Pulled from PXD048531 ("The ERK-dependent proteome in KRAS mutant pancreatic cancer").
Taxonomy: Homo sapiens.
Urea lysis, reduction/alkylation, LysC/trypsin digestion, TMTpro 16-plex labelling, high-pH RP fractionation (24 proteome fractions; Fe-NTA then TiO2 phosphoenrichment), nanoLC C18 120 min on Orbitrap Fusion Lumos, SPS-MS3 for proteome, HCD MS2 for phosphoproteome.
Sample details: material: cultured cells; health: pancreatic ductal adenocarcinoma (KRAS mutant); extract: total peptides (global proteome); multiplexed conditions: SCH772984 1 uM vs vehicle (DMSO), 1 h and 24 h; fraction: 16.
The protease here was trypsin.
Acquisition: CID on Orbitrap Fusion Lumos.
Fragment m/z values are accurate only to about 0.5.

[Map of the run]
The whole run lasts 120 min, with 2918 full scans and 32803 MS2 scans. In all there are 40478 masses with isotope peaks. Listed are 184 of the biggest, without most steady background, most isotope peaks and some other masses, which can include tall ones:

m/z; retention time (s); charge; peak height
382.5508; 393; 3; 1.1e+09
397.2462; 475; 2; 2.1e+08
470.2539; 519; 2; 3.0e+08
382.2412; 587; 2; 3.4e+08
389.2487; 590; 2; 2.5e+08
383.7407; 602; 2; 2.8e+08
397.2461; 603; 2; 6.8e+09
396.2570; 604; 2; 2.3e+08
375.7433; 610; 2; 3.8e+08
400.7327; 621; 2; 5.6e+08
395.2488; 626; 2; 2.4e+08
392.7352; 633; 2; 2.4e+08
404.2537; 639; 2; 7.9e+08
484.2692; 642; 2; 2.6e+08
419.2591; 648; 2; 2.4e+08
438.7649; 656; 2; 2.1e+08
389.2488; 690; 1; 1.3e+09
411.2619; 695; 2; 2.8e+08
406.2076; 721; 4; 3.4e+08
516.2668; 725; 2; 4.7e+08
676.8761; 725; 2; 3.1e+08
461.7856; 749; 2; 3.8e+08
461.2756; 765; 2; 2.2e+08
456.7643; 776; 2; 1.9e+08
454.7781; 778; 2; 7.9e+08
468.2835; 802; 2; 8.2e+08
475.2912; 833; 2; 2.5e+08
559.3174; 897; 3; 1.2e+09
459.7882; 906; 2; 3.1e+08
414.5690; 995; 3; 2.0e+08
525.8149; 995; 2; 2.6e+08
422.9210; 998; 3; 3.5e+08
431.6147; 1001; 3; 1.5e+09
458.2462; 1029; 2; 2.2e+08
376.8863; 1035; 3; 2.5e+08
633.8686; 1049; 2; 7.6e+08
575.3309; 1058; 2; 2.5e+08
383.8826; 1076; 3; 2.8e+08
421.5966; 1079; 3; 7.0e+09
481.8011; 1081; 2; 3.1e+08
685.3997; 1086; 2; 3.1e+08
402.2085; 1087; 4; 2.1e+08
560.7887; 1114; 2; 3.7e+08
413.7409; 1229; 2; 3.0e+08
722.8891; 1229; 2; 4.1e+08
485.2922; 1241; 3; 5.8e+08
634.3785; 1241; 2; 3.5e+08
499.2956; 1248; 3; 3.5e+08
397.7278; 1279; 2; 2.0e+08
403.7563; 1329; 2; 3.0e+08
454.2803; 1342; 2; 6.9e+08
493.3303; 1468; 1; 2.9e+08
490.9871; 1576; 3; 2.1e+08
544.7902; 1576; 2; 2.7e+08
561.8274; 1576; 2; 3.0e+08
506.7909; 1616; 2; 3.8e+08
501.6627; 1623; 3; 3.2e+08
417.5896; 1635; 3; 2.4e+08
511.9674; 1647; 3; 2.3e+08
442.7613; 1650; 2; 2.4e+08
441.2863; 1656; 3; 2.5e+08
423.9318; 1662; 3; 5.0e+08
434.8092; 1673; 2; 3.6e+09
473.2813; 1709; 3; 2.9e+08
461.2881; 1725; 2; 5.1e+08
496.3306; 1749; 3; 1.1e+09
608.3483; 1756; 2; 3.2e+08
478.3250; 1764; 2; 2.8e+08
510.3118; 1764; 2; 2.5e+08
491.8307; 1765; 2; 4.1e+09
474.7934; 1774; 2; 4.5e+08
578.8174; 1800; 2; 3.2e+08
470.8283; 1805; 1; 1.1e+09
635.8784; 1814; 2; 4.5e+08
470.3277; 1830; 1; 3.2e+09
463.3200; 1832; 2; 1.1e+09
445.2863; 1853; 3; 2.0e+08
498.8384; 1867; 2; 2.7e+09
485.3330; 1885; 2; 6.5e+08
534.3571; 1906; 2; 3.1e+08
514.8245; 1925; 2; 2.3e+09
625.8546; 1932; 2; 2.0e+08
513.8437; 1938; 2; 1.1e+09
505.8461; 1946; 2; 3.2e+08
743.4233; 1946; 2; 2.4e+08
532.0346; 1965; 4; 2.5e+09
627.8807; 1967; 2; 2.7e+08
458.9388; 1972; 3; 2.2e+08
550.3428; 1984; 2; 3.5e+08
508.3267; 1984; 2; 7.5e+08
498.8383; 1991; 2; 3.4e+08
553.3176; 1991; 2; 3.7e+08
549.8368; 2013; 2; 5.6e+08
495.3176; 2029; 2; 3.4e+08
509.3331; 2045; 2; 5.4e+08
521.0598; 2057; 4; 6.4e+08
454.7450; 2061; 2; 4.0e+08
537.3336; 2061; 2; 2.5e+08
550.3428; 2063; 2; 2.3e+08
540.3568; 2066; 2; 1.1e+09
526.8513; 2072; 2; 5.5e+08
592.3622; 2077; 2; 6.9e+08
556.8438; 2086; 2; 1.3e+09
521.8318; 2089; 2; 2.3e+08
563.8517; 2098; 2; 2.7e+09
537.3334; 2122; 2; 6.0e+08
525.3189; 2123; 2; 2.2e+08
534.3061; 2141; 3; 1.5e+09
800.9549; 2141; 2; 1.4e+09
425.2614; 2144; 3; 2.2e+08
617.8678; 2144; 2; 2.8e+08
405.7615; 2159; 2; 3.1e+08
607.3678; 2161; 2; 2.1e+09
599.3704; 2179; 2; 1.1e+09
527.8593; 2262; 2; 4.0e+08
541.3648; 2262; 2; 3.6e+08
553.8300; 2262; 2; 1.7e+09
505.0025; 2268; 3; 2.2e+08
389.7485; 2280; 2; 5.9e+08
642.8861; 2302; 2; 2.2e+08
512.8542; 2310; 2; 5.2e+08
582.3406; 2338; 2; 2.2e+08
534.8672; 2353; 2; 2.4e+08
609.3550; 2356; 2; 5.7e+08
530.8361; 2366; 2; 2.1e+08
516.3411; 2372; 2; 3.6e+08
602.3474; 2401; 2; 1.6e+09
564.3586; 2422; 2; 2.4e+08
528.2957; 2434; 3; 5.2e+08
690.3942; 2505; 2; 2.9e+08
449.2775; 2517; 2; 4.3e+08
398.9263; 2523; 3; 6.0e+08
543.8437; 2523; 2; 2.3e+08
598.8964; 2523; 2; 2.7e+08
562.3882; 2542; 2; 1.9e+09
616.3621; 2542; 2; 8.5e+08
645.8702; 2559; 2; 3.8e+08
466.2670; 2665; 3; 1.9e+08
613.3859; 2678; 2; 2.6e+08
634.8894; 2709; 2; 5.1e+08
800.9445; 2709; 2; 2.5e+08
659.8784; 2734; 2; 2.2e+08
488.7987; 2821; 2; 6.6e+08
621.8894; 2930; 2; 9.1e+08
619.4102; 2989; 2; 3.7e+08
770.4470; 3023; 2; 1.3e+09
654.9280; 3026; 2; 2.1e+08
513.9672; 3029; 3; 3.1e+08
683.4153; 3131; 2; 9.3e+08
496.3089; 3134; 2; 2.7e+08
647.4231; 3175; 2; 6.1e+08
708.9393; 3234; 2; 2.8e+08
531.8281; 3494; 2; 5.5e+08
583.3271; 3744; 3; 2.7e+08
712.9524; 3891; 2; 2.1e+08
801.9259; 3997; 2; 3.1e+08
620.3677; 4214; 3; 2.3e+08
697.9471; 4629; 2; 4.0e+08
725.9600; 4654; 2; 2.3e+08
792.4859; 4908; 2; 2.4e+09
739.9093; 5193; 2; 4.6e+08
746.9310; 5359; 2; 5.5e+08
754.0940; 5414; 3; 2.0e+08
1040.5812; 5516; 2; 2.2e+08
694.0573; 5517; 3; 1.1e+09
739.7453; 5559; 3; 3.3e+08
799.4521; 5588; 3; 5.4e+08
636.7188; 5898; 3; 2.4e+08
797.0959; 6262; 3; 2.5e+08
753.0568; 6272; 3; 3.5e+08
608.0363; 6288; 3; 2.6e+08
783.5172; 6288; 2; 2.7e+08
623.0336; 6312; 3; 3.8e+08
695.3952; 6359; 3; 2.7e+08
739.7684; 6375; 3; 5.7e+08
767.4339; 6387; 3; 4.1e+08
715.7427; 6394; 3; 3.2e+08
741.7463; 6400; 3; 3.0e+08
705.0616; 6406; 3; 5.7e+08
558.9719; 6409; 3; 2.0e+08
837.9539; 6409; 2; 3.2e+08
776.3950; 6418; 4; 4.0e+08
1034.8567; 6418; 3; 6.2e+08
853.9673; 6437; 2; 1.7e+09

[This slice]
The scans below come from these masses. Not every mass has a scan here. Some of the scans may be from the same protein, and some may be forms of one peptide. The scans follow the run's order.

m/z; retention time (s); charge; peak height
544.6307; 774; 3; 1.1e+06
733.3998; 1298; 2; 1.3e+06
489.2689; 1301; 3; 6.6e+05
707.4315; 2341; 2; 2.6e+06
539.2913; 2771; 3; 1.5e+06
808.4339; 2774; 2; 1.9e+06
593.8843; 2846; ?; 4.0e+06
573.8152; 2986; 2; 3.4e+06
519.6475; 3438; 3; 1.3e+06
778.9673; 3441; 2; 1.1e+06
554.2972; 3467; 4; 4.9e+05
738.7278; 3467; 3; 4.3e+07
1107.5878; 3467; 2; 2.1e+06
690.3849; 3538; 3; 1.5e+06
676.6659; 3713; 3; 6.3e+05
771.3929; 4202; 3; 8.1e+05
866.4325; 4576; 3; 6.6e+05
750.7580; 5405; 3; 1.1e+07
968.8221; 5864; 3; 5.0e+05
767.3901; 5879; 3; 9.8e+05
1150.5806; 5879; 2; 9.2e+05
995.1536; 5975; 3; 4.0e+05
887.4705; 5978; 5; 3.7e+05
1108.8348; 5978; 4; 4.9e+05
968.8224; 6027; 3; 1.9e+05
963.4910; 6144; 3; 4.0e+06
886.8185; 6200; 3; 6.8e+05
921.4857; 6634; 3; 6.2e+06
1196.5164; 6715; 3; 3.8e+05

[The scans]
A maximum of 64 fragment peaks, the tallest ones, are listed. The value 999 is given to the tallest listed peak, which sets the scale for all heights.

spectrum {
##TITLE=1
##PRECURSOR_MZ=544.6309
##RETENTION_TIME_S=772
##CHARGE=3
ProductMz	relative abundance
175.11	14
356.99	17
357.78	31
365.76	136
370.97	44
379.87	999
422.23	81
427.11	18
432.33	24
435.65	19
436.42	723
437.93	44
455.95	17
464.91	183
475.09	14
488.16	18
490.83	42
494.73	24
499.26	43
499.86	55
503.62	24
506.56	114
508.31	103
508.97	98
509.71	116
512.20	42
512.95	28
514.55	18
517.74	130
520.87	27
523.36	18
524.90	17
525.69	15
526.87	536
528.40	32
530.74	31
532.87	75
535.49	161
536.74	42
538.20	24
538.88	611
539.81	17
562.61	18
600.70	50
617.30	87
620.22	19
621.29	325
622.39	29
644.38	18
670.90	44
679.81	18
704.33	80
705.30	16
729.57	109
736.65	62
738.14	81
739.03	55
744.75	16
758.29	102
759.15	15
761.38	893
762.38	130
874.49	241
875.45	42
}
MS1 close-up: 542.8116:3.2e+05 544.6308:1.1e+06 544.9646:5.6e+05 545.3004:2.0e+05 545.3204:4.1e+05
Candidates:
  [TMTpro]-TSQHLGSGQSAVR (0.99)
Assigned peaks: y4+ at 432.33; y6+ at 617.30; y7+ at 704.33; y8+ at 761.38; y9+ at 874.49; y9++ at 437.93; y10++ at 506.56; b3+ at 621.29; b4+ at 758.29; b4++ at 379.87; b5++ at 436.42; b6++ at 464.91; b7++ at 508.31; b8++ at 536.74; b9++ at 600.70; b12++ at 729.57; b7-H2O++ at 499.26; b11-H2O++ at 670.90; p-H2O+++ at 538.88; b3+ M+1 at 622.39; y7+ M+1 at 705.30; b4+ M+1 at 759.15; y8+ M+1 at 762.38; y9+ M+1 at 875.45

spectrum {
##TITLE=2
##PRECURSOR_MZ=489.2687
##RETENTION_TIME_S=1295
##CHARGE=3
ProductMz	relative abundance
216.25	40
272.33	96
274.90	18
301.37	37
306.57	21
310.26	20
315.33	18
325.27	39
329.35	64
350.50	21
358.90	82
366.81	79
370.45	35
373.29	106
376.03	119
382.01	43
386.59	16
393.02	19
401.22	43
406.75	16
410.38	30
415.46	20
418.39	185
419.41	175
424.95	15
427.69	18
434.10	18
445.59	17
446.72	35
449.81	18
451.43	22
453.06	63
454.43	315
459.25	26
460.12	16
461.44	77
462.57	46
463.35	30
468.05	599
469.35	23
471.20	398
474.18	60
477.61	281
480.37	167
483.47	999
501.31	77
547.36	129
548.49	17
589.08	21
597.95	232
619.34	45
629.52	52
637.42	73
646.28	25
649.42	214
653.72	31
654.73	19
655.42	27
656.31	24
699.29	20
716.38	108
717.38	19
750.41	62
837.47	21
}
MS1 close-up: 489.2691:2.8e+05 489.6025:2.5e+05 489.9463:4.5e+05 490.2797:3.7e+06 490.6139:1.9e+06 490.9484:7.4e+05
Candidates:
  [TMTpro]-GTSSLSQQTPR (0.99)
Assigned peaks: y2+ at 272.33; y3+ at 373.29; y4+ at 501.31; y5+ at 629.52; y6+ at 716.38; y6++ at 358.90; y7++ at 415.46; b4+ at 637.42; b5+ at 750.41; b5++ at 376.03; b6+ at 837.47; b8++ at 547.36; b9++ at 597.95; y6+ M+1 at 717.38

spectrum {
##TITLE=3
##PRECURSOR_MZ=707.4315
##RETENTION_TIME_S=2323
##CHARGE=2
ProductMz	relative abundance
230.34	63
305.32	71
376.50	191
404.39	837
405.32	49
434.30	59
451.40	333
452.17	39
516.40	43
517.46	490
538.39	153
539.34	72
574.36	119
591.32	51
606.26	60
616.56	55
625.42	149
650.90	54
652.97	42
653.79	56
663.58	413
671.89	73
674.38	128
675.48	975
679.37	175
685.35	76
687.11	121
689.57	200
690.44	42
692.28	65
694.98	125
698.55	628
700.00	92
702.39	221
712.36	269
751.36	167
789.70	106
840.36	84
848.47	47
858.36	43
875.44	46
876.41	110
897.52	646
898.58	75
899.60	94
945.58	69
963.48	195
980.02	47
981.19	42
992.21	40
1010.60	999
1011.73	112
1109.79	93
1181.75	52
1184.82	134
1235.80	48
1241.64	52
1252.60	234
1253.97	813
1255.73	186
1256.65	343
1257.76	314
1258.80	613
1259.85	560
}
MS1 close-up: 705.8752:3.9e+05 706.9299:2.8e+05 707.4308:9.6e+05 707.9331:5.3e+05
Candidates:
  [TMTpro]-VLGQSSSK[TMTpro] (0.99)
Assigned peaks: y1+ at 451.40; y2+ at 538.39; y3+ at 625.42; y4+ at 712.36; y5+ at 840.36; y6+ at 897.52; y7+ at 1010.60; b1+ at 404.39; b2+ at 517.46; b3+ at 574.36; b4+ at 702.39; b5+ at 789.70; b6+ at 876.41; b7+ at 963.48; y1-NH3+ at 434.30; b4-NH3+ at 685.35; b7-H2O+ at 945.58; a1+ at 376.50; a4+ at 674.38; a6+ at 848.47; p-H2O++ at 698.55; b1+ M+1 at 405.32; y2+ M+1 at 539.34; y6+ M+1 at 898.58; y7+ M+1 at 1011.73

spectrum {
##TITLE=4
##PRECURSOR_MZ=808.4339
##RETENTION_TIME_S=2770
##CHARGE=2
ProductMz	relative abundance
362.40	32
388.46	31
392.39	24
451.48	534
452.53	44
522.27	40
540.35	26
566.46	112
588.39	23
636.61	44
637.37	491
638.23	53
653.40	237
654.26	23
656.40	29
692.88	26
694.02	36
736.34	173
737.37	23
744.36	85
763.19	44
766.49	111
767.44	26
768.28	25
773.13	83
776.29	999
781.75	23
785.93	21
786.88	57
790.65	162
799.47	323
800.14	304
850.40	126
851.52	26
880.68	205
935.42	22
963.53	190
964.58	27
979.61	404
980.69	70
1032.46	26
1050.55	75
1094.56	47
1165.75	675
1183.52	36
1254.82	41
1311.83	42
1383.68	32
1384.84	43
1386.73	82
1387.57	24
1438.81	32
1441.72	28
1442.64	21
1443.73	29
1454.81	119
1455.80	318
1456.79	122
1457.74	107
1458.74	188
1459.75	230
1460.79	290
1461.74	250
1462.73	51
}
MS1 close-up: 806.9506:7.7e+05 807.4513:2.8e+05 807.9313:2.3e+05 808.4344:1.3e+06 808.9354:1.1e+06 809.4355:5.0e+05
Candidates:
  [TMTpro]-GC[Carbamidomethyl]DVNLSDK[TMTpro] (0.99)
Assigned peaks: y1+ at 451.48; y2+ at 566.46; y3+ at 653.40; y4+ at 766.49; y5+ at 880.68; y6+ at 979.61; y7+ at 1094.56; b1+ at 362.40; b2+ at 522.27; b3+ at 637.37; b4+ at 736.34; b5+ at 850.40; b6+ at 963.53; b7+ at 1050.55; b8+ at 1165.75; b7-H2O+ at 1032.46; p-H2O++ at 799.47; y1+ M+1 at 452.53; b3+ M+1 at 638.23; y3+ M+1 at 654.26; b4+ M+1 at 737.37; y4+ M+1 at 767.44; b5+ M+1 at 851.52; b6+ M+1 at 964.58; y6+ M+1 at 980.69

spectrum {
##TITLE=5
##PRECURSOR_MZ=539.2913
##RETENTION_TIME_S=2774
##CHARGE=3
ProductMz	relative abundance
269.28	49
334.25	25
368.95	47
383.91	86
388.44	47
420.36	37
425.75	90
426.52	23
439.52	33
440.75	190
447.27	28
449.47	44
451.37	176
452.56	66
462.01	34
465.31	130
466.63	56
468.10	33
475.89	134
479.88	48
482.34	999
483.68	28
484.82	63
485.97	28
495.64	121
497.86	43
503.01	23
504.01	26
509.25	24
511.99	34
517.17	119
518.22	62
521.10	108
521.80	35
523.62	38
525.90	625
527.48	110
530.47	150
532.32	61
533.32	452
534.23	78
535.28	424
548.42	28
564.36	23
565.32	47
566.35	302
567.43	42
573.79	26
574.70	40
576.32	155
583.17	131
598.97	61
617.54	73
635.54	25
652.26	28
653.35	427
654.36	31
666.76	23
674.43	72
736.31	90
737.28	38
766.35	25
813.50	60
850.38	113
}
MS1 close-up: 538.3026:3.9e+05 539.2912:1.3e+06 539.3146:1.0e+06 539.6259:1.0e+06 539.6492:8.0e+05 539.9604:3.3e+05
The same neutral mass as scan 4, in a different charge state and at about the same time. The peaks in common include that scan's b4+, b5+, y1+, y2+, y3+ and y4+.
Candidates:
  [TMTpro]-GC[Carbamidomethyl]DVNLSDK[TMTpro] (0.98)
Assigned peaks: y1+ at 451.37; y2+ at 566.35; y3+ at 653.35; y4+ at 766.35; y4++ at 383.91; y5++ at 440.75; b4+ at 736.31; b5+ at 850.38; b5++ at 425.75; b6++ at 482.34; b7++ at 525.90; b8++ at 583.17; a1+ at 334.25; p-H2O+++ at 533.32; y1+ M+1 at 452.56; y2+ M+1 at 567.43; y3+ M+1 at 654.36; b4+ M+1 at 737.28

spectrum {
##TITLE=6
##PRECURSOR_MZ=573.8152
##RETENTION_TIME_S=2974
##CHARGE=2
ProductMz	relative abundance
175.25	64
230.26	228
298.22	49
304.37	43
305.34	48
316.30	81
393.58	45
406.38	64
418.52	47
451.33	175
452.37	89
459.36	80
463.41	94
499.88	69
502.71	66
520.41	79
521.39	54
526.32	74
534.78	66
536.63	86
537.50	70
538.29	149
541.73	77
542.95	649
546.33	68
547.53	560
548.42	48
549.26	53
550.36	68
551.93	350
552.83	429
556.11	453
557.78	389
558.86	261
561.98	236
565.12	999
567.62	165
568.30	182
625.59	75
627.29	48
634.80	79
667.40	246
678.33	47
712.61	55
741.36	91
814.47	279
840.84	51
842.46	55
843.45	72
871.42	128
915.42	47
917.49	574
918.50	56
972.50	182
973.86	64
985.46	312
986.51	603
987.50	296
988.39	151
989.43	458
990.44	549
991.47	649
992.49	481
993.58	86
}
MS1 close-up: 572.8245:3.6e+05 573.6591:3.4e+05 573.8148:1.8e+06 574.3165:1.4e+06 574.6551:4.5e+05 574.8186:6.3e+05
Candidates:
  [TMTpro]-TNFFGTR (0.80)
Assigned peaks: y1+ at 175.25; y5+ at 627.29; y6+ at 741.36; b1+ at 406.38; b2+ at 520.41; b3+ at 667.40; b4+ at 814.47; b5+ at 871.42; b6+ at 972.50; y3-NH3+ at 316.30; a5+ at 843.45; p-H2O++ at 565.12

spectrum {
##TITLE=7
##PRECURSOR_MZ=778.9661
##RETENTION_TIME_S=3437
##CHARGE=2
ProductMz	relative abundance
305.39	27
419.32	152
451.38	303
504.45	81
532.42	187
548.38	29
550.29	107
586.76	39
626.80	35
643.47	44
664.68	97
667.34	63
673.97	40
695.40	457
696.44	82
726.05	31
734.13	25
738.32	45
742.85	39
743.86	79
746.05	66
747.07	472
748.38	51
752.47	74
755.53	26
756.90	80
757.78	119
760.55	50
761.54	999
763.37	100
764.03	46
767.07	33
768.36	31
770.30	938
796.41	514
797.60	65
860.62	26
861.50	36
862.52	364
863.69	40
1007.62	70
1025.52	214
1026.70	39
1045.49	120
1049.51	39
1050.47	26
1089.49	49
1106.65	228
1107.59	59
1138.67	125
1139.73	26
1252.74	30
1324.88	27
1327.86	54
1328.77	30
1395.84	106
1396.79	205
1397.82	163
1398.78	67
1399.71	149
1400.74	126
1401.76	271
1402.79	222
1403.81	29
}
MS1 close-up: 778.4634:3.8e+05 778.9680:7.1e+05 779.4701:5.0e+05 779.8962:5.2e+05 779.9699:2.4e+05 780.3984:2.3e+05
Candidates:
  [TMTpro]-NLYTPNVK[TMTpro] (0.99)
Assigned peaks: y1+ at 451.38; y2+ at 550.29; y4+ at 761.54; y5+ at 862.52; y6+ at 1025.52; y7+ at 1138.67; b1+ at 419.32; b3+ at 695.40; b4+ at 796.41; b7+ at 1106.65; a3+ at 667.34; a2+ or y6-H2O++ at 504.45; b2+ or y2-H2O+ at 532.42; p-H2O++ at 770.30; b3+ M+1 at 696.44; b4+ M+1 at 797.60; y5+ M+1 at 863.69; y6+ M+1 at 1026.70; b7+ M+1 at 1107.59; y7+ M+1 at 1139.73

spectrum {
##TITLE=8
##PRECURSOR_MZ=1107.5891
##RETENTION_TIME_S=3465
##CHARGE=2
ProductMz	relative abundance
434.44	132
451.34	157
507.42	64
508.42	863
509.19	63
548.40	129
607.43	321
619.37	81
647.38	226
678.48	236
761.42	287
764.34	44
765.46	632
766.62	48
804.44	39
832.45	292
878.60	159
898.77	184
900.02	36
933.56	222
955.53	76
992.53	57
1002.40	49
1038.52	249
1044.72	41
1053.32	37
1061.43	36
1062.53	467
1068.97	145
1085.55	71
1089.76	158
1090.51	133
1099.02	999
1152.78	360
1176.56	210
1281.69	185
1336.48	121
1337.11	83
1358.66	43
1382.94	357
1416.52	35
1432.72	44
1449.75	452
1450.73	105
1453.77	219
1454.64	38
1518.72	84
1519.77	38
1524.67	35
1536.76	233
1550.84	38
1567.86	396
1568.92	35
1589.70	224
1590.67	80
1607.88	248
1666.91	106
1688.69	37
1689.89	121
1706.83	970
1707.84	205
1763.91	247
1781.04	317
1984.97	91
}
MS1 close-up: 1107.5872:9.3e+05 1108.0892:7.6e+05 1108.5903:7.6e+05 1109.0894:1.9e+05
Candidates:
  [TMTpro]-ENVNATENC[Carbamidomethyl]ISAVGK[TMTpro] (0.99)
Assigned peaks: y1+ at 451.34; y2+ at 508.42; y3+ at 607.43; y4+ at 678.48; y5+ at 765.46; y6+ at 878.60; y7+ at 1038.52; y8+ at 1152.78; y9+ at 1281.69; y10+ at 1382.94; y11+ at 1453.77; y12+ at 1567.86; y13+ at 1666.91; y14+ at 1781.04; b2+ at 548.40; b3+ at 647.38; b4+ at 761.42; b5+ at 832.45; b6+ at 933.56; b7+ at 1062.53; b8+ at 1176.56; b10+ at 1449.75; b11+ at 1536.76; b12+ at 1607.88; b13+ at 1706.83; b14+ at 1763.91; y12-NH3+ at 1550.84; b7-H2O+ at 1044.72; b10-NH3+ at 1432.72; b11-H2O+ at 1518.72; b12-H2O+ at 1589.70; b13-NH3+ at 1689.89; a3+ at 619.37; a5+ at 804.44; b1+ or y1-NH3+ at 434.44; p-H2O++ at 1099.02; y5+ M+1 at 766.62; b10+ M+1 at 1450.73; y11+ M+1 at 1454.64; y12+ M+1 at 1568.92; b12-H2O+ M+1 at 1590.67; b13+ M+1 at 1707.84

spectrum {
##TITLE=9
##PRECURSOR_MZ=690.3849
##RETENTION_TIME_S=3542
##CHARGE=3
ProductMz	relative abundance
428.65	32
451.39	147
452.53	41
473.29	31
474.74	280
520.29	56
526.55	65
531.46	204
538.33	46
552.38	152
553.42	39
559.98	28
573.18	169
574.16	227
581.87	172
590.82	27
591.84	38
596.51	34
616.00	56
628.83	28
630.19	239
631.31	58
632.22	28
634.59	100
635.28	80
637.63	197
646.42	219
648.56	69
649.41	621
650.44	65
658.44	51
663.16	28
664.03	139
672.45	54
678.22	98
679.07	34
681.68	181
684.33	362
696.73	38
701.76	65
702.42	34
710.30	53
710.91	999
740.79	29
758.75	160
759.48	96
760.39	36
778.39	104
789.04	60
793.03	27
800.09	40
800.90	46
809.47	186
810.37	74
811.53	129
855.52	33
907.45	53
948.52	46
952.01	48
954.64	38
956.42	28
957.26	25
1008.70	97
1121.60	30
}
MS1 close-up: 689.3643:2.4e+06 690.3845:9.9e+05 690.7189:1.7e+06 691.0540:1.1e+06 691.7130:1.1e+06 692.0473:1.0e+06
Candidates:
  [TMTpro]-YETIHLTEEPTK[TMTpro] (0.99)
Assigned peaks: y1+ at 451.39; y2+ at 552.38; y3+ at 649.41; y4+ at 778.39; y5+ at 907.45; y6+ at 1008.70; y7+ at 1121.60; y8++ at 630.19; b4+ at 811.53; b5+ at 948.52; b5++ at 474.74; b6++ at 531.46; b7++ at 581.87; b8++ at 646.42; b9++ at 710.91; b10++ at 759.48; b8-H2O++ at 637.63; p-H2O+++ at 684.33; y1+ M+1 at 452.53; y2+ M+1 at 553.42; y3+ M+1 at 650.44

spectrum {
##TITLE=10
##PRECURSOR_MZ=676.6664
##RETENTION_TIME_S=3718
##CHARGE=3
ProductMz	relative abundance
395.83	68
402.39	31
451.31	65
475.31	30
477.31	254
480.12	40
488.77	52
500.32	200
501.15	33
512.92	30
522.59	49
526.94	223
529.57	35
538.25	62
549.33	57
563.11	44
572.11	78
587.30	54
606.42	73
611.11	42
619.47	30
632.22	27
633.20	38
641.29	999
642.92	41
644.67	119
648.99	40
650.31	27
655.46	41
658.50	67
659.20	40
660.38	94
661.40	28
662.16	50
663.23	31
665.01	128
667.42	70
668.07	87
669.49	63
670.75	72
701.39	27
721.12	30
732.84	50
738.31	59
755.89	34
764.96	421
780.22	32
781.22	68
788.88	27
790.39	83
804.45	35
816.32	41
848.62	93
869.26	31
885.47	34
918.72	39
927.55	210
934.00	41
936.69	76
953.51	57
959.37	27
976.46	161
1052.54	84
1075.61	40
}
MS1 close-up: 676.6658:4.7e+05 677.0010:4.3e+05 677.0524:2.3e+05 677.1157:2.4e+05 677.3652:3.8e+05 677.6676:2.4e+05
Candidates:
  [TMTpro]-PM[Oxidation]LQYVC[Carbamidomethyl]DNSPEVR (0.98)
Assigned peaks: y4+ at 500.32; y5+ at 587.30; y6+ at 701.39; y7+ at 816.32; y8+ at 976.46; y9+ at 1075.61; y9++ at 538.25; b1+ at 402.39; b2+ at 549.33; b4+ at 790.39; b5+ at 953.51; b5++ at 477.31; b6+ at 1052.54; b6++ at 526.94; b10++ at 764.96; b13++ at 927.55; y4+ M+1 at 501.15

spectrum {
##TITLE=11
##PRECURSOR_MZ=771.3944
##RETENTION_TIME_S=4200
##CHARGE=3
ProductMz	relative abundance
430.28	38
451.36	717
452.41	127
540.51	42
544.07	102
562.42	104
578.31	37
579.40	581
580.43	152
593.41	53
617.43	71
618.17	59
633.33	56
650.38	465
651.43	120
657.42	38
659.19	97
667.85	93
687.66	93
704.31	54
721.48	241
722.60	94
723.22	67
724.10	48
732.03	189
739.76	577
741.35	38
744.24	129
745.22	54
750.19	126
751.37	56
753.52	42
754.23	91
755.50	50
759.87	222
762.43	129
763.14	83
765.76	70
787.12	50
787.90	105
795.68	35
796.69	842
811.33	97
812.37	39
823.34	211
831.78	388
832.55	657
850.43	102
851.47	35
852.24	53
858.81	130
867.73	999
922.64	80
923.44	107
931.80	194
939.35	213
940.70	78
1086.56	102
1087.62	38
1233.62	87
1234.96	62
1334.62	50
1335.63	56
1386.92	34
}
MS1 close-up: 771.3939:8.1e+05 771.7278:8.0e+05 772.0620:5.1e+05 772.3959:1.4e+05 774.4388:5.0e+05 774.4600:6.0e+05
Candidates:
  [TMTpro]-GC[Carbamidomethyl]AFAQFM[Oxidation]TQEAAQK[TMTpro] (0.99)
Assigned peaks: y1+ at 451.36; y2+ at 579.40; y3+ at 650.38; y4+ at 721.48; y5+ at 850.43; y7++ at 540.51; y9++ at 687.66; y11++ at 787.12; b3+ at 593.41; b5+ at 811.33; b6+ at 939.35; b7+ at 1086.56; b7++ at 544.07; b8+ at 1233.62; b8++ at 617.43; b9+ at 1334.62; b9++ at 667.85; b10++ at 732.03; b11++ at 796.69; b12++ at 831.78; b13++ at 867.73; b14++ at 931.80; y2-NH3+ at 562.42; y3-NH3+ at 633.33; y1+ M+1 at 452.41; y2+ M+1 at 580.43; y3+ M+1 at 651.43; y4+ M+1 at 722.60; b5+ M+1 at 812.37; b7+ M+1 at 1087.62

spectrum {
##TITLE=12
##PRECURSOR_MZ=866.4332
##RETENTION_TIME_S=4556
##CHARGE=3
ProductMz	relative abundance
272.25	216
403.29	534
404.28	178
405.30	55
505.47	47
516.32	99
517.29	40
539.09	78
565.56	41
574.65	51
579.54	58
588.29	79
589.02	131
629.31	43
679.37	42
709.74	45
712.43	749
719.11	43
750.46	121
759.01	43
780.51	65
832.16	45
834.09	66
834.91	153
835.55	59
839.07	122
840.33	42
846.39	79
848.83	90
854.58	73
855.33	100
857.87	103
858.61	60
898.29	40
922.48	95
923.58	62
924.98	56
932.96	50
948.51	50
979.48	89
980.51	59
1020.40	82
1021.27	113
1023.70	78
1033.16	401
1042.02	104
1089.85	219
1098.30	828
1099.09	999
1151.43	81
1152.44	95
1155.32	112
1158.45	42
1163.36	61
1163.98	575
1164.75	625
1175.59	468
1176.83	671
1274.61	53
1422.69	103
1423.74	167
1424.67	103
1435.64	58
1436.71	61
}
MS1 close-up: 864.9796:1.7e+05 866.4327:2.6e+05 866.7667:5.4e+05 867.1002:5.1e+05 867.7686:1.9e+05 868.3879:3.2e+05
Candidates:
  [TMTpro]-AESSAGDGPVPYSQGSSSLIMPR (0.90)
Assigned peaks: y2+ at 272.25; y3+ at 403.29; y4+ at 516.32; y5+ at 629.31; y13+ at 1422.69; b2+ at 505.47; b4+ at 679.37; b5+ at 750.46; b7+ at 922.48; b8+ at 979.48; b10+ at 1175.59; b12+ at 1435.64; b15++ at 854.58; b20++ at 1098.30; b21++ at 1163.98; y3+ M+1 at 404.28; y4+ M+1 at 517.29; b7+ M+1 at 923.58; b8+ M+1 at 980.51; b12+ M+1 at 1436.71

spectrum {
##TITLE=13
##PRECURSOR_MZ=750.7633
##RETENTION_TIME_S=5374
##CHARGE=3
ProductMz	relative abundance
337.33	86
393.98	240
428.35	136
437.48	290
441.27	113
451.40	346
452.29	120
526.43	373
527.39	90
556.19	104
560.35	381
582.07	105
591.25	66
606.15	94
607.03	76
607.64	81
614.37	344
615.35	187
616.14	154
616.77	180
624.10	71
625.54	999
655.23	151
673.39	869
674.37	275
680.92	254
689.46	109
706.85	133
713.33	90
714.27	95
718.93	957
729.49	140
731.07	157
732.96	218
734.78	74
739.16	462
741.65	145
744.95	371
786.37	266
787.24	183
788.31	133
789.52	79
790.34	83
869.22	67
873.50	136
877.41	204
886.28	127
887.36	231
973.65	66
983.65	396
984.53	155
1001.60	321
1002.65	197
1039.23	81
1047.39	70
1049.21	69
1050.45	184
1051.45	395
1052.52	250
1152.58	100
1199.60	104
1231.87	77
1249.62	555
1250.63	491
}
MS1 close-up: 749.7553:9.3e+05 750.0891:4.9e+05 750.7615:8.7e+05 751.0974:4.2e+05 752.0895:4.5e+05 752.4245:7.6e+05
Candidates:
  [TMTpro]-ALAILSQPTPSLVVDHER (0.99)
Assigned peaks: y3+ at 441.27; y4+ at 556.19; y5+ at 655.23; y9+ at 1051.45; y9++ at 526.43; y10+ at 1152.58; y11+ at 1249.62; y11++ at 625.54; y12++ at 689.46; y13++ at 732.96; b3+ at 560.35; b4+ at 673.39; b5+ at 786.37; b6+ at 873.50; b7+ at 1001.60; b9+ at 1199.60; b7-H2O+ at 983.65; b9-H2O++ at 591.25; a7+ at 973.65; p-H2O+++ at 744.95; b4+ M+1 at 674.37; b7+ M+1 at 1002.65; y9+ M+1 at 1052.52; y11+ M+1 at 1250.63

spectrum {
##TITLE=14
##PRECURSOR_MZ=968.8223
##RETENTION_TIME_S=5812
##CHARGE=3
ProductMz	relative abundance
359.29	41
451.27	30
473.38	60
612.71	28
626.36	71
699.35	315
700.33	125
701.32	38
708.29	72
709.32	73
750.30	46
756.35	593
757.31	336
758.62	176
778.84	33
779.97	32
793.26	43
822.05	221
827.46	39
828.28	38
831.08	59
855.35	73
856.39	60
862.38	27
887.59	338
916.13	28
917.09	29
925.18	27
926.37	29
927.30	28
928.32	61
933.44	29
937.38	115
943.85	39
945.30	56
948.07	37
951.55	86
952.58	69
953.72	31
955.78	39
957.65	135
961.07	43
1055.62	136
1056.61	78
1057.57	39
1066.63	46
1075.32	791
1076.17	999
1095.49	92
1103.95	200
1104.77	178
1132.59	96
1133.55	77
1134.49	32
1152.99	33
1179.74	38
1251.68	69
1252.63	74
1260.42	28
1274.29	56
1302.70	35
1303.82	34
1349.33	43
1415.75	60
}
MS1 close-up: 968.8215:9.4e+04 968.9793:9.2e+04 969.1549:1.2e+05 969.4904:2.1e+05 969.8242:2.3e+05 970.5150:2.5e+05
Candidates:
  [TMTpro]-LYQAM[Oxidation]QPVYTSGIYNVGPENPSR (0.99)
Assigned peaks: y3+ at 359.29; y4+ at 473.38; y6+ at 699.35; y7+ at 756.35; y8+ at 855.35; y10+ at 1132.59; y12+ at 1302.70; y15++ at 827.46; b6+ at 1055.62; b8+ at 1251.68; b10++ at 758.62; b16++ at 1075.32; b17++ at 1103.95; y9-H2O+ at 951.55; y6+ M+1 at 700.33; y7+ M+1 at 757.31; b6+ M+1 at 1056.61; y10+ M+1 at 1133.55; y12+ M+1 at 1303.82

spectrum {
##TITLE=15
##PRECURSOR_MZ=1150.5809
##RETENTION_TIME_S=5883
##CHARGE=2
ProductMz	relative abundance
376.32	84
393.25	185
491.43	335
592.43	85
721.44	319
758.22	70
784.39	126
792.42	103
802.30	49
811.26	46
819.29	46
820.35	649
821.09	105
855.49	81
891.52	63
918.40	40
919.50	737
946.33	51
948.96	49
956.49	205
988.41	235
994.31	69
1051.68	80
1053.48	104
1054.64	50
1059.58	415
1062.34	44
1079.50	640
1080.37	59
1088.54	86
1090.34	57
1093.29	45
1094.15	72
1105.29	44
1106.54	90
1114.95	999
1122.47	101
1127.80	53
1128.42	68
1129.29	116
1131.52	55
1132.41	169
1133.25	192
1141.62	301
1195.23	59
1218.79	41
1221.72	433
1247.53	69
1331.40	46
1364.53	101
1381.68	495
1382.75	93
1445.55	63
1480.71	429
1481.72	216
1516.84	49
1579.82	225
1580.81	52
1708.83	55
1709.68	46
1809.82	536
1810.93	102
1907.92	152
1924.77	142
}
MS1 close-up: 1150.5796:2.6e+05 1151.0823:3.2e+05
Candidates:
  [TMTpro]-ADTEVVC[Carbamidomethyl]APPTAYIDFAR (0.98)
Assigned peaks: y3+ at 393.25; y6+ at 784.39; y7+ at 855.49; y8+ at 956.49; y9+ at 1053.48; y11+ at 1221.72; y12+ at 1381.68; y13+ at 1480.71; y14+ at 1579.82; y15+ at 1708.83; y16+ at 1809.82; y17+ at 1924.77; b1+ at 376.32; b2+ at 491.43; b3+ at 592.43; b4+ at 721.44; b5+ at 820.35; b6+ at 919.50; b7+ at 1079.50; b9+ at 1247.53; b12+ at 1516.84; b15+ at 1907.92; y12-NH3+ at 1364.53; b5-H2O+ at 802.30; b8-H2O+ at 1132.41; a5+ at 792.42; a6+ at 891.52; a7+ at 1051.68; a8+ at 1122.47; p-H2O++ at 1141.62; y9+ M+1 at 1054.64; b7+ M+1 at 1080.37; y12+ M+1 at 1382.75; y13+ M+1 at 1481.72; y14+ M+1 at 1580.81; y15+ M+1 at 1709.68; y16+ M+1 at 1810.93

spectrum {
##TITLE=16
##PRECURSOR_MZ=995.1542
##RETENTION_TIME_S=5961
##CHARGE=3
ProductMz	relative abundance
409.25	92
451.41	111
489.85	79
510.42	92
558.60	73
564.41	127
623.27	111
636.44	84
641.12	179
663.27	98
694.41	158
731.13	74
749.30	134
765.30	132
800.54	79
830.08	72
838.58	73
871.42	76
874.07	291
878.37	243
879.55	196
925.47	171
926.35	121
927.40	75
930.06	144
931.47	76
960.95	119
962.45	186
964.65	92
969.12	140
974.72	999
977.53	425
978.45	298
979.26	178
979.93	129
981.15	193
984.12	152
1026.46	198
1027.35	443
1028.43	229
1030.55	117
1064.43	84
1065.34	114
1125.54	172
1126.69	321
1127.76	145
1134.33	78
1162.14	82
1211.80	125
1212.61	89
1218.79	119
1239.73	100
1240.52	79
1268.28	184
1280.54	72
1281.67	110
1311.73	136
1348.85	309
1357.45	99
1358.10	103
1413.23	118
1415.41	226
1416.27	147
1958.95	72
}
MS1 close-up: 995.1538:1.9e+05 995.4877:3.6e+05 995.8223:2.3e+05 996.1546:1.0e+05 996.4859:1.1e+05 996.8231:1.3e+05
Candidates:
  [TMTpro]-EDSLEVSSFC[Carbamidomethyl]SEALVTC[Carbamidomethyl]AALTHPR (0.99)
Assigned peaks: y3+ at 409.25; y5+ at 623.27; y6+ at 694.41; y7+ at 765.30; y8+ at 925.47; y9+ at 1026.46; y10+ at 1125.54; y17++ at 960.95; b3+ at 636.44; b4+ at 749.30; b5+ at 878.37; b6+ at 977.53; b7+ at 1064.43; b14++ at 930.06; b15++ at 979.93; b9-H2O+ at 1280.54; y8+ M+1 at 926.35; b6+ M+1 at 978.45

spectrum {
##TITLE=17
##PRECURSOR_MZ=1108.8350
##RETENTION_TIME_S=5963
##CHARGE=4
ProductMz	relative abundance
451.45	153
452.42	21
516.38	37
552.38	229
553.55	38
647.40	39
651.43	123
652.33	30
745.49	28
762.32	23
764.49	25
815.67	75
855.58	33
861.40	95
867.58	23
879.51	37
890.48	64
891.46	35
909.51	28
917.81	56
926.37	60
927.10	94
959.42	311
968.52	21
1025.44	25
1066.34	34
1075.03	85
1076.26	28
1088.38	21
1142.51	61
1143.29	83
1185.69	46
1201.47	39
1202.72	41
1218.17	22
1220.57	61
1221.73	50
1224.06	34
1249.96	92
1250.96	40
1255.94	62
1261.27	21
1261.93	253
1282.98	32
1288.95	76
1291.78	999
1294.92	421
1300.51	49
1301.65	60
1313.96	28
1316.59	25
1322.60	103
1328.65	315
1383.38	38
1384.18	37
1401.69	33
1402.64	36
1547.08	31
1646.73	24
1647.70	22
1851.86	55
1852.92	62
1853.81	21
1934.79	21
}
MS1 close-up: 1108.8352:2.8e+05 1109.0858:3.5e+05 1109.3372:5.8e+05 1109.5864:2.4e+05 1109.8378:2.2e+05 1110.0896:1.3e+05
Candidates:
  [TMTpro]-VNDASVNTDPATSASTVDVK[TMTpro]PSPSAAEADFDIVTK[TMTpro] (0.90)
Assigned peaks: y1+ at 451.45; y2+ at 552.38; y3+ at 651.43; y4+ at 764.49; y5+ at 879.51; y15+ at 1851.86; y18++ at 1249.96; b6+ at 890.48; b9+ at 1220.57; b18++ at 1025.44; b19++ at 1075.03; b22++ at 1383.38; b17-H2O++ at 959.42; y1+ M+1 at 452.42; y2+ M+1 at 553.55; y3+ M+1 at 652.33; b6+ M+1 at 891.46; b9+ M+1 at 1221.73; y15+ M+1 at 1852.92

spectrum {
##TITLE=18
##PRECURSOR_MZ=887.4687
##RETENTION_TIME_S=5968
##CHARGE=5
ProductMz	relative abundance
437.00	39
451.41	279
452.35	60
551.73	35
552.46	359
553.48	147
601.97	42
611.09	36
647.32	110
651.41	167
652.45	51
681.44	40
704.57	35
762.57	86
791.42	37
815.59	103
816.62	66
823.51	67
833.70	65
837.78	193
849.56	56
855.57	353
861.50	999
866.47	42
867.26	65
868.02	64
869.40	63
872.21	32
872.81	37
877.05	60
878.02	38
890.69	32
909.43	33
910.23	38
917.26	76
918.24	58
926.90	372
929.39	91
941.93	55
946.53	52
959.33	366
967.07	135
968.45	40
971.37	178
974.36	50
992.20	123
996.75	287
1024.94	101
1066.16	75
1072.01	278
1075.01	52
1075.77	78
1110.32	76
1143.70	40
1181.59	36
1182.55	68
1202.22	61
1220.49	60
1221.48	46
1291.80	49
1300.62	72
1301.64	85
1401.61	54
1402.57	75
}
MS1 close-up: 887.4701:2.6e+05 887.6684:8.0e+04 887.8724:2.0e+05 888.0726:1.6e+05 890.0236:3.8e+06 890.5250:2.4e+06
Candidates:
  [TMTpro]-VNDASVNTDPATSASTVDVK[TMTpro]PSPSAAEADFDIVTK[TMTpro] via the M+1 peak (0.80)
Assigned peaks: y1+ at 451.41; y2+ at 552.46; y3+ at 651.41; y15++ at 926.90; y21+++ at 929.39; y26+++ at 1072.01; b4+ at 704.57; b5+ at 791.42; b6+ at 890.69; b17-H2O++ at 959.33; y1+ M+1 at 452.35; y2+ M+1 at 553.48; y3+ M+1 at 652.45

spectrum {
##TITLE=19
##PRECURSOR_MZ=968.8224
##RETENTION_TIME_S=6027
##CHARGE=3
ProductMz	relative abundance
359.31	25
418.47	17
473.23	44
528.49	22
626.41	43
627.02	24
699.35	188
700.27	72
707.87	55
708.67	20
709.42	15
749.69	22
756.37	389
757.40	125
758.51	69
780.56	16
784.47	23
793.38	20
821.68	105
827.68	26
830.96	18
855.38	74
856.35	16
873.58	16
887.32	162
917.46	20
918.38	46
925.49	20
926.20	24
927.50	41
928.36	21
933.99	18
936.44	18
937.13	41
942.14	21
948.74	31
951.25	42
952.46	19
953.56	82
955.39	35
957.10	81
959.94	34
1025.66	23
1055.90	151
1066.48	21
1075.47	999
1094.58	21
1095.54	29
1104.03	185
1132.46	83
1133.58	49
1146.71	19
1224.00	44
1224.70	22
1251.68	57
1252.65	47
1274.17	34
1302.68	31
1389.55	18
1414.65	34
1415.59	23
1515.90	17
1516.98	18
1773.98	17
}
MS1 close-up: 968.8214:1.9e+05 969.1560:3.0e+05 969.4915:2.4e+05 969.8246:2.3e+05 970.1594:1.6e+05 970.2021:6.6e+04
The same precursor as scan 14, but 4 min later. Shared peaks include scan 14's y3+, y4+, y6+, y7+, y8+, y10+, y12+ and y15++.
Candidates:
  [TMTpro]-LYQAM[Oxidation]QPVYTSGIYNVGPENPSR (0.99)
Assigned peaks: y3+ at 359.31; y4+ at 473.23; y6+ at 699.35; y7+ at 756.37; y8+ at 855.38; y10+ at 1132.46; y12+ at 1302.68; y15++ at 827.68; y17++ at 925.49; b4+ at 780.56; b5+ at 927.50; b8+ at 1251.68; b9+ at 1414.65; b13++ at 887.32; b15++ at 1025.66; b16++ at 1075.47; b17++ at 1104.03; b12-H2O++ at 821.68; b17-H2O++ at 1094.58; y6+ M+1 at 700.27; y7+ M+1 at 757.40; y8+ M+1 at 856.35; b5+ M+1 at 928.36; y10+ M+1 at 1133.58; b8+ M+1 at 1252.65; b9+ M+1 at 1415.59

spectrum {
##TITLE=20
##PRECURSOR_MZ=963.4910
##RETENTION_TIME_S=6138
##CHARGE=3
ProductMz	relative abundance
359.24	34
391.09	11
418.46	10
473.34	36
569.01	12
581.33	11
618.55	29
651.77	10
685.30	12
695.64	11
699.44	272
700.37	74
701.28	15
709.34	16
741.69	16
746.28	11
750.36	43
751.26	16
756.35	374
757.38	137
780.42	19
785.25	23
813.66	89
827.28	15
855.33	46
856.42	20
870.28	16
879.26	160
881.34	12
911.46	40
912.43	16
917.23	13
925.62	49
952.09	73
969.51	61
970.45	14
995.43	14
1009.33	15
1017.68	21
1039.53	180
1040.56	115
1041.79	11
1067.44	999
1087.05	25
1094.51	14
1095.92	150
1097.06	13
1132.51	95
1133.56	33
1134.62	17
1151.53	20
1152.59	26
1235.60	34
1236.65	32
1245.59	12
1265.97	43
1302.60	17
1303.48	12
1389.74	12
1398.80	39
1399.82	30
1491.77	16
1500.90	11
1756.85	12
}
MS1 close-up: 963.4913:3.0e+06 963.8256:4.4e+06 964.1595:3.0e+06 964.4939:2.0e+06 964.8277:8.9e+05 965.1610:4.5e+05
Against scan 14, the neutral mass is about 15.99 Da lighter. The peaks in common include that scan's y3+, y4+, y6+, y7+, y8+ and y10+. Shifted by that mass, divided by the ion's charge: that scan's b6+ to 1039.53, b8+ to 1235.60, b10++ to 750.36, b16++ to 1067.44, b17++ to 1095.92.
Candidates:
  [TMTpro]-LYQAMQPVYTSGIYNVGPENPSR (0.99)
Assigned peaks: y3+ at 359.24; y4+ at 473.34; y6+ at 699.44; y7+ at 756.35; y8+ at 855.33; y9+ at 969.51; y10+ at 1132.51; y17++ at 925.62; b5+ at 911.46; b6+ at 1039.53; b8+ at 1235.60; b8++ at 618.55; b9+ at 1398.80; b10++ at 750.36; b13++ at 879.26; b15++ at 1017.68; b16++ at 1067.44; b17++ at 1095.92; b20++ at 1265.97; b12-H2O++ at 813.66; y6+ M+1 at 700.37; y7+ M+1 at 757.38; y8+ M+1 at 856.42; b5+ M+1 at 912.43; y9+ M+1 at 970.45; b6+ M+1 at 1040.56; y10+ M+1 at 1133.56; b8+ M+1 at 1236.65; b9+ M+1 at 1399.82

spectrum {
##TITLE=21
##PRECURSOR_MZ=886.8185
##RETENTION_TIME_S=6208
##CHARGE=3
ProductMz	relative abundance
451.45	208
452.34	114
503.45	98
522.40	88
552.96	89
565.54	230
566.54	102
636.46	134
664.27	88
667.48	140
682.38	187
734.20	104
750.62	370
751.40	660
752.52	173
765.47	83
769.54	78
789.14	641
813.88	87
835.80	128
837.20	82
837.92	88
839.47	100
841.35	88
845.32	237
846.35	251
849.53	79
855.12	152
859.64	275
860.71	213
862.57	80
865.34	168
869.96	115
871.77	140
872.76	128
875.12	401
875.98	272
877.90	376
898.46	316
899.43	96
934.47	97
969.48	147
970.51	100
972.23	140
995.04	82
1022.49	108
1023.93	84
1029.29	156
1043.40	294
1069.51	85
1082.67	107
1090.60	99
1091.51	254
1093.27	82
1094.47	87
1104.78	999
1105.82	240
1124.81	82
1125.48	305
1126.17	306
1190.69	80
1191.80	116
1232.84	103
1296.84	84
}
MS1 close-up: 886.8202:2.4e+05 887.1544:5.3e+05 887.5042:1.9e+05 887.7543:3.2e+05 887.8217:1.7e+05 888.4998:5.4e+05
Candidates:
  [TMTpro]-M[Oxidation]QILQAVQTNELAFDNAK[TMTpro] (0.99)
Assigned peaks: y2+ at 522.40; y3+ at 636.46; y4+ at 751.40; y5+ at 898.46; y6+ at 969.48; y7+ at 1082.67; b5+ at 934.47; b9++ at 667.48; b11++ at 789.14; b16++ at 1069.51; b17++ at 1104.78; y4+ M+1 at 752.52; y5+ M+1 at 899.43; y6+ M+1 at 970.51

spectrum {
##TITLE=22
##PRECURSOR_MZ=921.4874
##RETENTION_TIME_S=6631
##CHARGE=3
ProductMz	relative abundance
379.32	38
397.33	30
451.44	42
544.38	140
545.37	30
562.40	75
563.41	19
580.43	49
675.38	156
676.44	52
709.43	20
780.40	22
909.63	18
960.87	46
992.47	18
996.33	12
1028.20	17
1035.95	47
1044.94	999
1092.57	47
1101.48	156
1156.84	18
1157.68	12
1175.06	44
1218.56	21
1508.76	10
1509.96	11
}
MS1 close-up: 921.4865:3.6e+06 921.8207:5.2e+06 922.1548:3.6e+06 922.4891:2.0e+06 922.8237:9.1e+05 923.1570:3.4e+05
Candidates:
  [Acetyl]-ALTSFLPAPTQLSQDQLEAEEK[TMTpro] (0.99)
Assigned peaks: y1+ at 451.44; y2+ at 580.43; y3+ at 709.43; y4+ at 780.40; y5+ at 909.63; y14++ at 960.87; y16++ at 1044.94; y17++ at 1101.48; y18++ at 1175.06; y19++ at 1218.56; b6+ at 675.38; b4-H2O+ at 397.33; b5-H2O+ at 544.38; b5-H2O+ M+1 at 545.37

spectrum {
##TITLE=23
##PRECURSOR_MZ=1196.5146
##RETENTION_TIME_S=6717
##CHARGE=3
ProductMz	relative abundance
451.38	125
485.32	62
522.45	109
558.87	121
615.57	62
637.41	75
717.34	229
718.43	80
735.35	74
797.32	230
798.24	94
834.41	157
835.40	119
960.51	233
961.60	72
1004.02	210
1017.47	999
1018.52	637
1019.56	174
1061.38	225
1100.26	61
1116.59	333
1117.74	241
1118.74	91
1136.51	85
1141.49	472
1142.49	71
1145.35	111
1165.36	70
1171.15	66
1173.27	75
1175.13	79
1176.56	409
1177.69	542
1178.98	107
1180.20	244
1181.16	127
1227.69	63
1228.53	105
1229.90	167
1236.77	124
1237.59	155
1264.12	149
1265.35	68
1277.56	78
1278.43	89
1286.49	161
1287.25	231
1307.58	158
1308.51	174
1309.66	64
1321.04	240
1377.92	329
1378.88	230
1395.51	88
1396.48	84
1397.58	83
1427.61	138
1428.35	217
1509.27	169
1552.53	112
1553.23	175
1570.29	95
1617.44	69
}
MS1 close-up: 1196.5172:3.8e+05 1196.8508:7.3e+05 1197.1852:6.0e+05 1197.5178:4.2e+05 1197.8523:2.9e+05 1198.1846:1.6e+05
Candidates:
  [Acetyl]-AGWQSYVDNLMC[Carbamidomethyl]DGC[Carbamidomethyl]C[Carbamidomethyl]QEAAIVGYC[Carbamidomethyl]DAK[TMTpro] (0.99)
Assigned peaks: y1+ at 451.38; y2+ at 522.45; y3+ at 637.41; y4+ at 797.32; y5+ at 960.51; y6+ at 1017.47; y7+ at 1116.59; y7++ at 558.87; y8++ at 615.57; y16++ at 1061.38; y21++ at 1377.92; y22++ at 1427.61; y24++ at 1552.53; b4+ at 485.32; b6+ at 735.35; b7+ at 834.41; b10+ at 1176.56; b11+ at 1307.58; b20++ at 1180.20; b21++ at 1236.77; b22++ at 1286.49; b6-H2O+ at 717.34; b20-H2O++ at 1171.15; b21-H2O++ at 1227.69; b6-H2O+ M+1 at 718.43; y4+ M+1 at 798.24; y5+ M+1 at 961.60; y6+ M+1 at 1018.52; y7+ M+1 at 1117.74

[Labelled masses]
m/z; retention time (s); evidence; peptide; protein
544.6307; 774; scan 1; [TMTpro]-TSQHLGSGQSAVR; TANC1
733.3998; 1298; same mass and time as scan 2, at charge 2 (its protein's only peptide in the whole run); [TMTpro]-GTSSLSQQTPR; TAB2 (rests on one peptide)
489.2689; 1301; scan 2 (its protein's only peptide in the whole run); [TMTpro]-GTSSLSQQTPR; TAB2 (rests on one peptide)
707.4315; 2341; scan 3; [TMTpro]-VLGQSSSK[TMTpro]; ADNP
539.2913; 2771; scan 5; [TMTpro]-GC[Carbamidomethyl]DVNLSDK[TMTpro]; TANC1
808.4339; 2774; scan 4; [TMTpro]-GC[Carbamidomethyl]DVNLSDK[TMTpro]; TANC1
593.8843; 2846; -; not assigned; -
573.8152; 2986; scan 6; [TMTpro]-TNFFGTR (uncertain); CBR1, if the peptide is right
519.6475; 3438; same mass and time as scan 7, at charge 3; [TMTpro]-NLYTPNVK[TMTpro]; TANC1
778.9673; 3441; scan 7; [TMTpro]-NLYTPNVK[TMTpro]; TANC1
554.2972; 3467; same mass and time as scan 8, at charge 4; [TMTpro]-ENVNATENC[Carbamidomethyl]ISAVGK[TMTpro]; IPO5
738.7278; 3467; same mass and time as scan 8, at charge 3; [TMTpro]-ENVNATENC[Carbamidomethyl]ISAVGK[TMTpro]; IPO5
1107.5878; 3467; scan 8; [TMTpro]-ENVNATENC[Carbamidomethyl]ISAVGK[TMTpro]; IPO5
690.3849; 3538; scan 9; [TMTpro]-YETIHLTEEPTK[TMTpro]; ADNP
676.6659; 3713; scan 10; [TMTpro]-PM[Oxidation]LQYVC[Carbamidomethyl]DNSPEVR; IPO5
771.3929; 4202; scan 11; [TMTpro]-GC[Carbamidomethyl]AFAQFM[Oxidation]TQEAAQK[TMTpro]; RBM28
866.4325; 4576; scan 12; [TMTpro]-AESSAGDGPVPYSQGSSSLIMPR; TANC1
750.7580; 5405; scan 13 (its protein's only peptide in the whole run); [TMTpro]-ALAILSQPTPSLVVDHER; ATAD2 (rests on one peptide)
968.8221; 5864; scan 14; [TMTpro]-LYQAM[Oxidation]QPVYTSGIYNVGPENPSR; TNS3
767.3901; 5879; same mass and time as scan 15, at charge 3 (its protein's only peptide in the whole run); [TMTpro]-ADTEVVC[Carbamidomethyl]APPTAYIDFAR; TPI1 (rests on one peptide)
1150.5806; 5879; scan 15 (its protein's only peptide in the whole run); [TMTpro]-ADTEVVC[Carbamidomethyl]APPTAYIDFAR; TPI1 (rests on one peptide)
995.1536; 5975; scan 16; [TMTpro]-EDSLEVSSFC[Carbamidomethyl]SEALVTC[Carbamidomethyl]AALTHPR; PELP1
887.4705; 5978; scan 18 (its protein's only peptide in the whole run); [TMTpro]-VNDASVNTDPATSASTVDVK[TMTpro]PSPSAAEADFDIVTK[TMTpro] via the M+1 peak (uncertain); TAX1BP1, if the peptide is right (rests on one peptide)
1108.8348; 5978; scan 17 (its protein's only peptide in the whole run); [TMTpro]-VNDASVNTDPATSASTVDVK[TMTpro]PSPSAAEADFDIVTK[TMTpro]; TAX1BP1 (rests on one peptide)
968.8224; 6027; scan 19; [TMTpro]-LYQAM[Oxidation]QPVYTSGIYNVGPENPSR; TNS3
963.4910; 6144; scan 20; [TMTpro]-LYQAMQPVYTSGIYNVGPENPSR; TNS3
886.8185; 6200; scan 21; [TMTpro]-M[Oxidation]QILQAVQTNELAFDNAK[TMTpro]; PKN2
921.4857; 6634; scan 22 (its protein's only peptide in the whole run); [Acetyl]-ALTSFLPAPTQLSQDQLEAEEK[TMTpro]; SNW1 (rests on one peptide)
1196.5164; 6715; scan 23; [Acetyl]-AGWQSYVDNLMC[Carbamidomethyl]DGC[Carbamidomethyl]C[Carbamidomethyl]QEAAIVGYC[Carbamidomethyl]DAK[TMTpro]; PFN2

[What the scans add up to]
- Scans 1, 4, 5, 7 and 12: 4 peptides of Protein TANC1 (TANC1, Q9C0D5). These scans cover residues 288-310, 907-914, 1135-1143 and 1536-1548 of its 1861 residues.
- Scans 3 and 9: 2 peptides of Activity-dependent neuroprotector homeobox protein (ADNP, Q9H2P0). These scans cover residues 420-427 and 936-947 of its 1102 residues.
- Scans 8 and 10: 2 peptides of Importin-5 (IPO5, O00410). These scans cover residues 909-922 and 964-978 of its 1097 residues.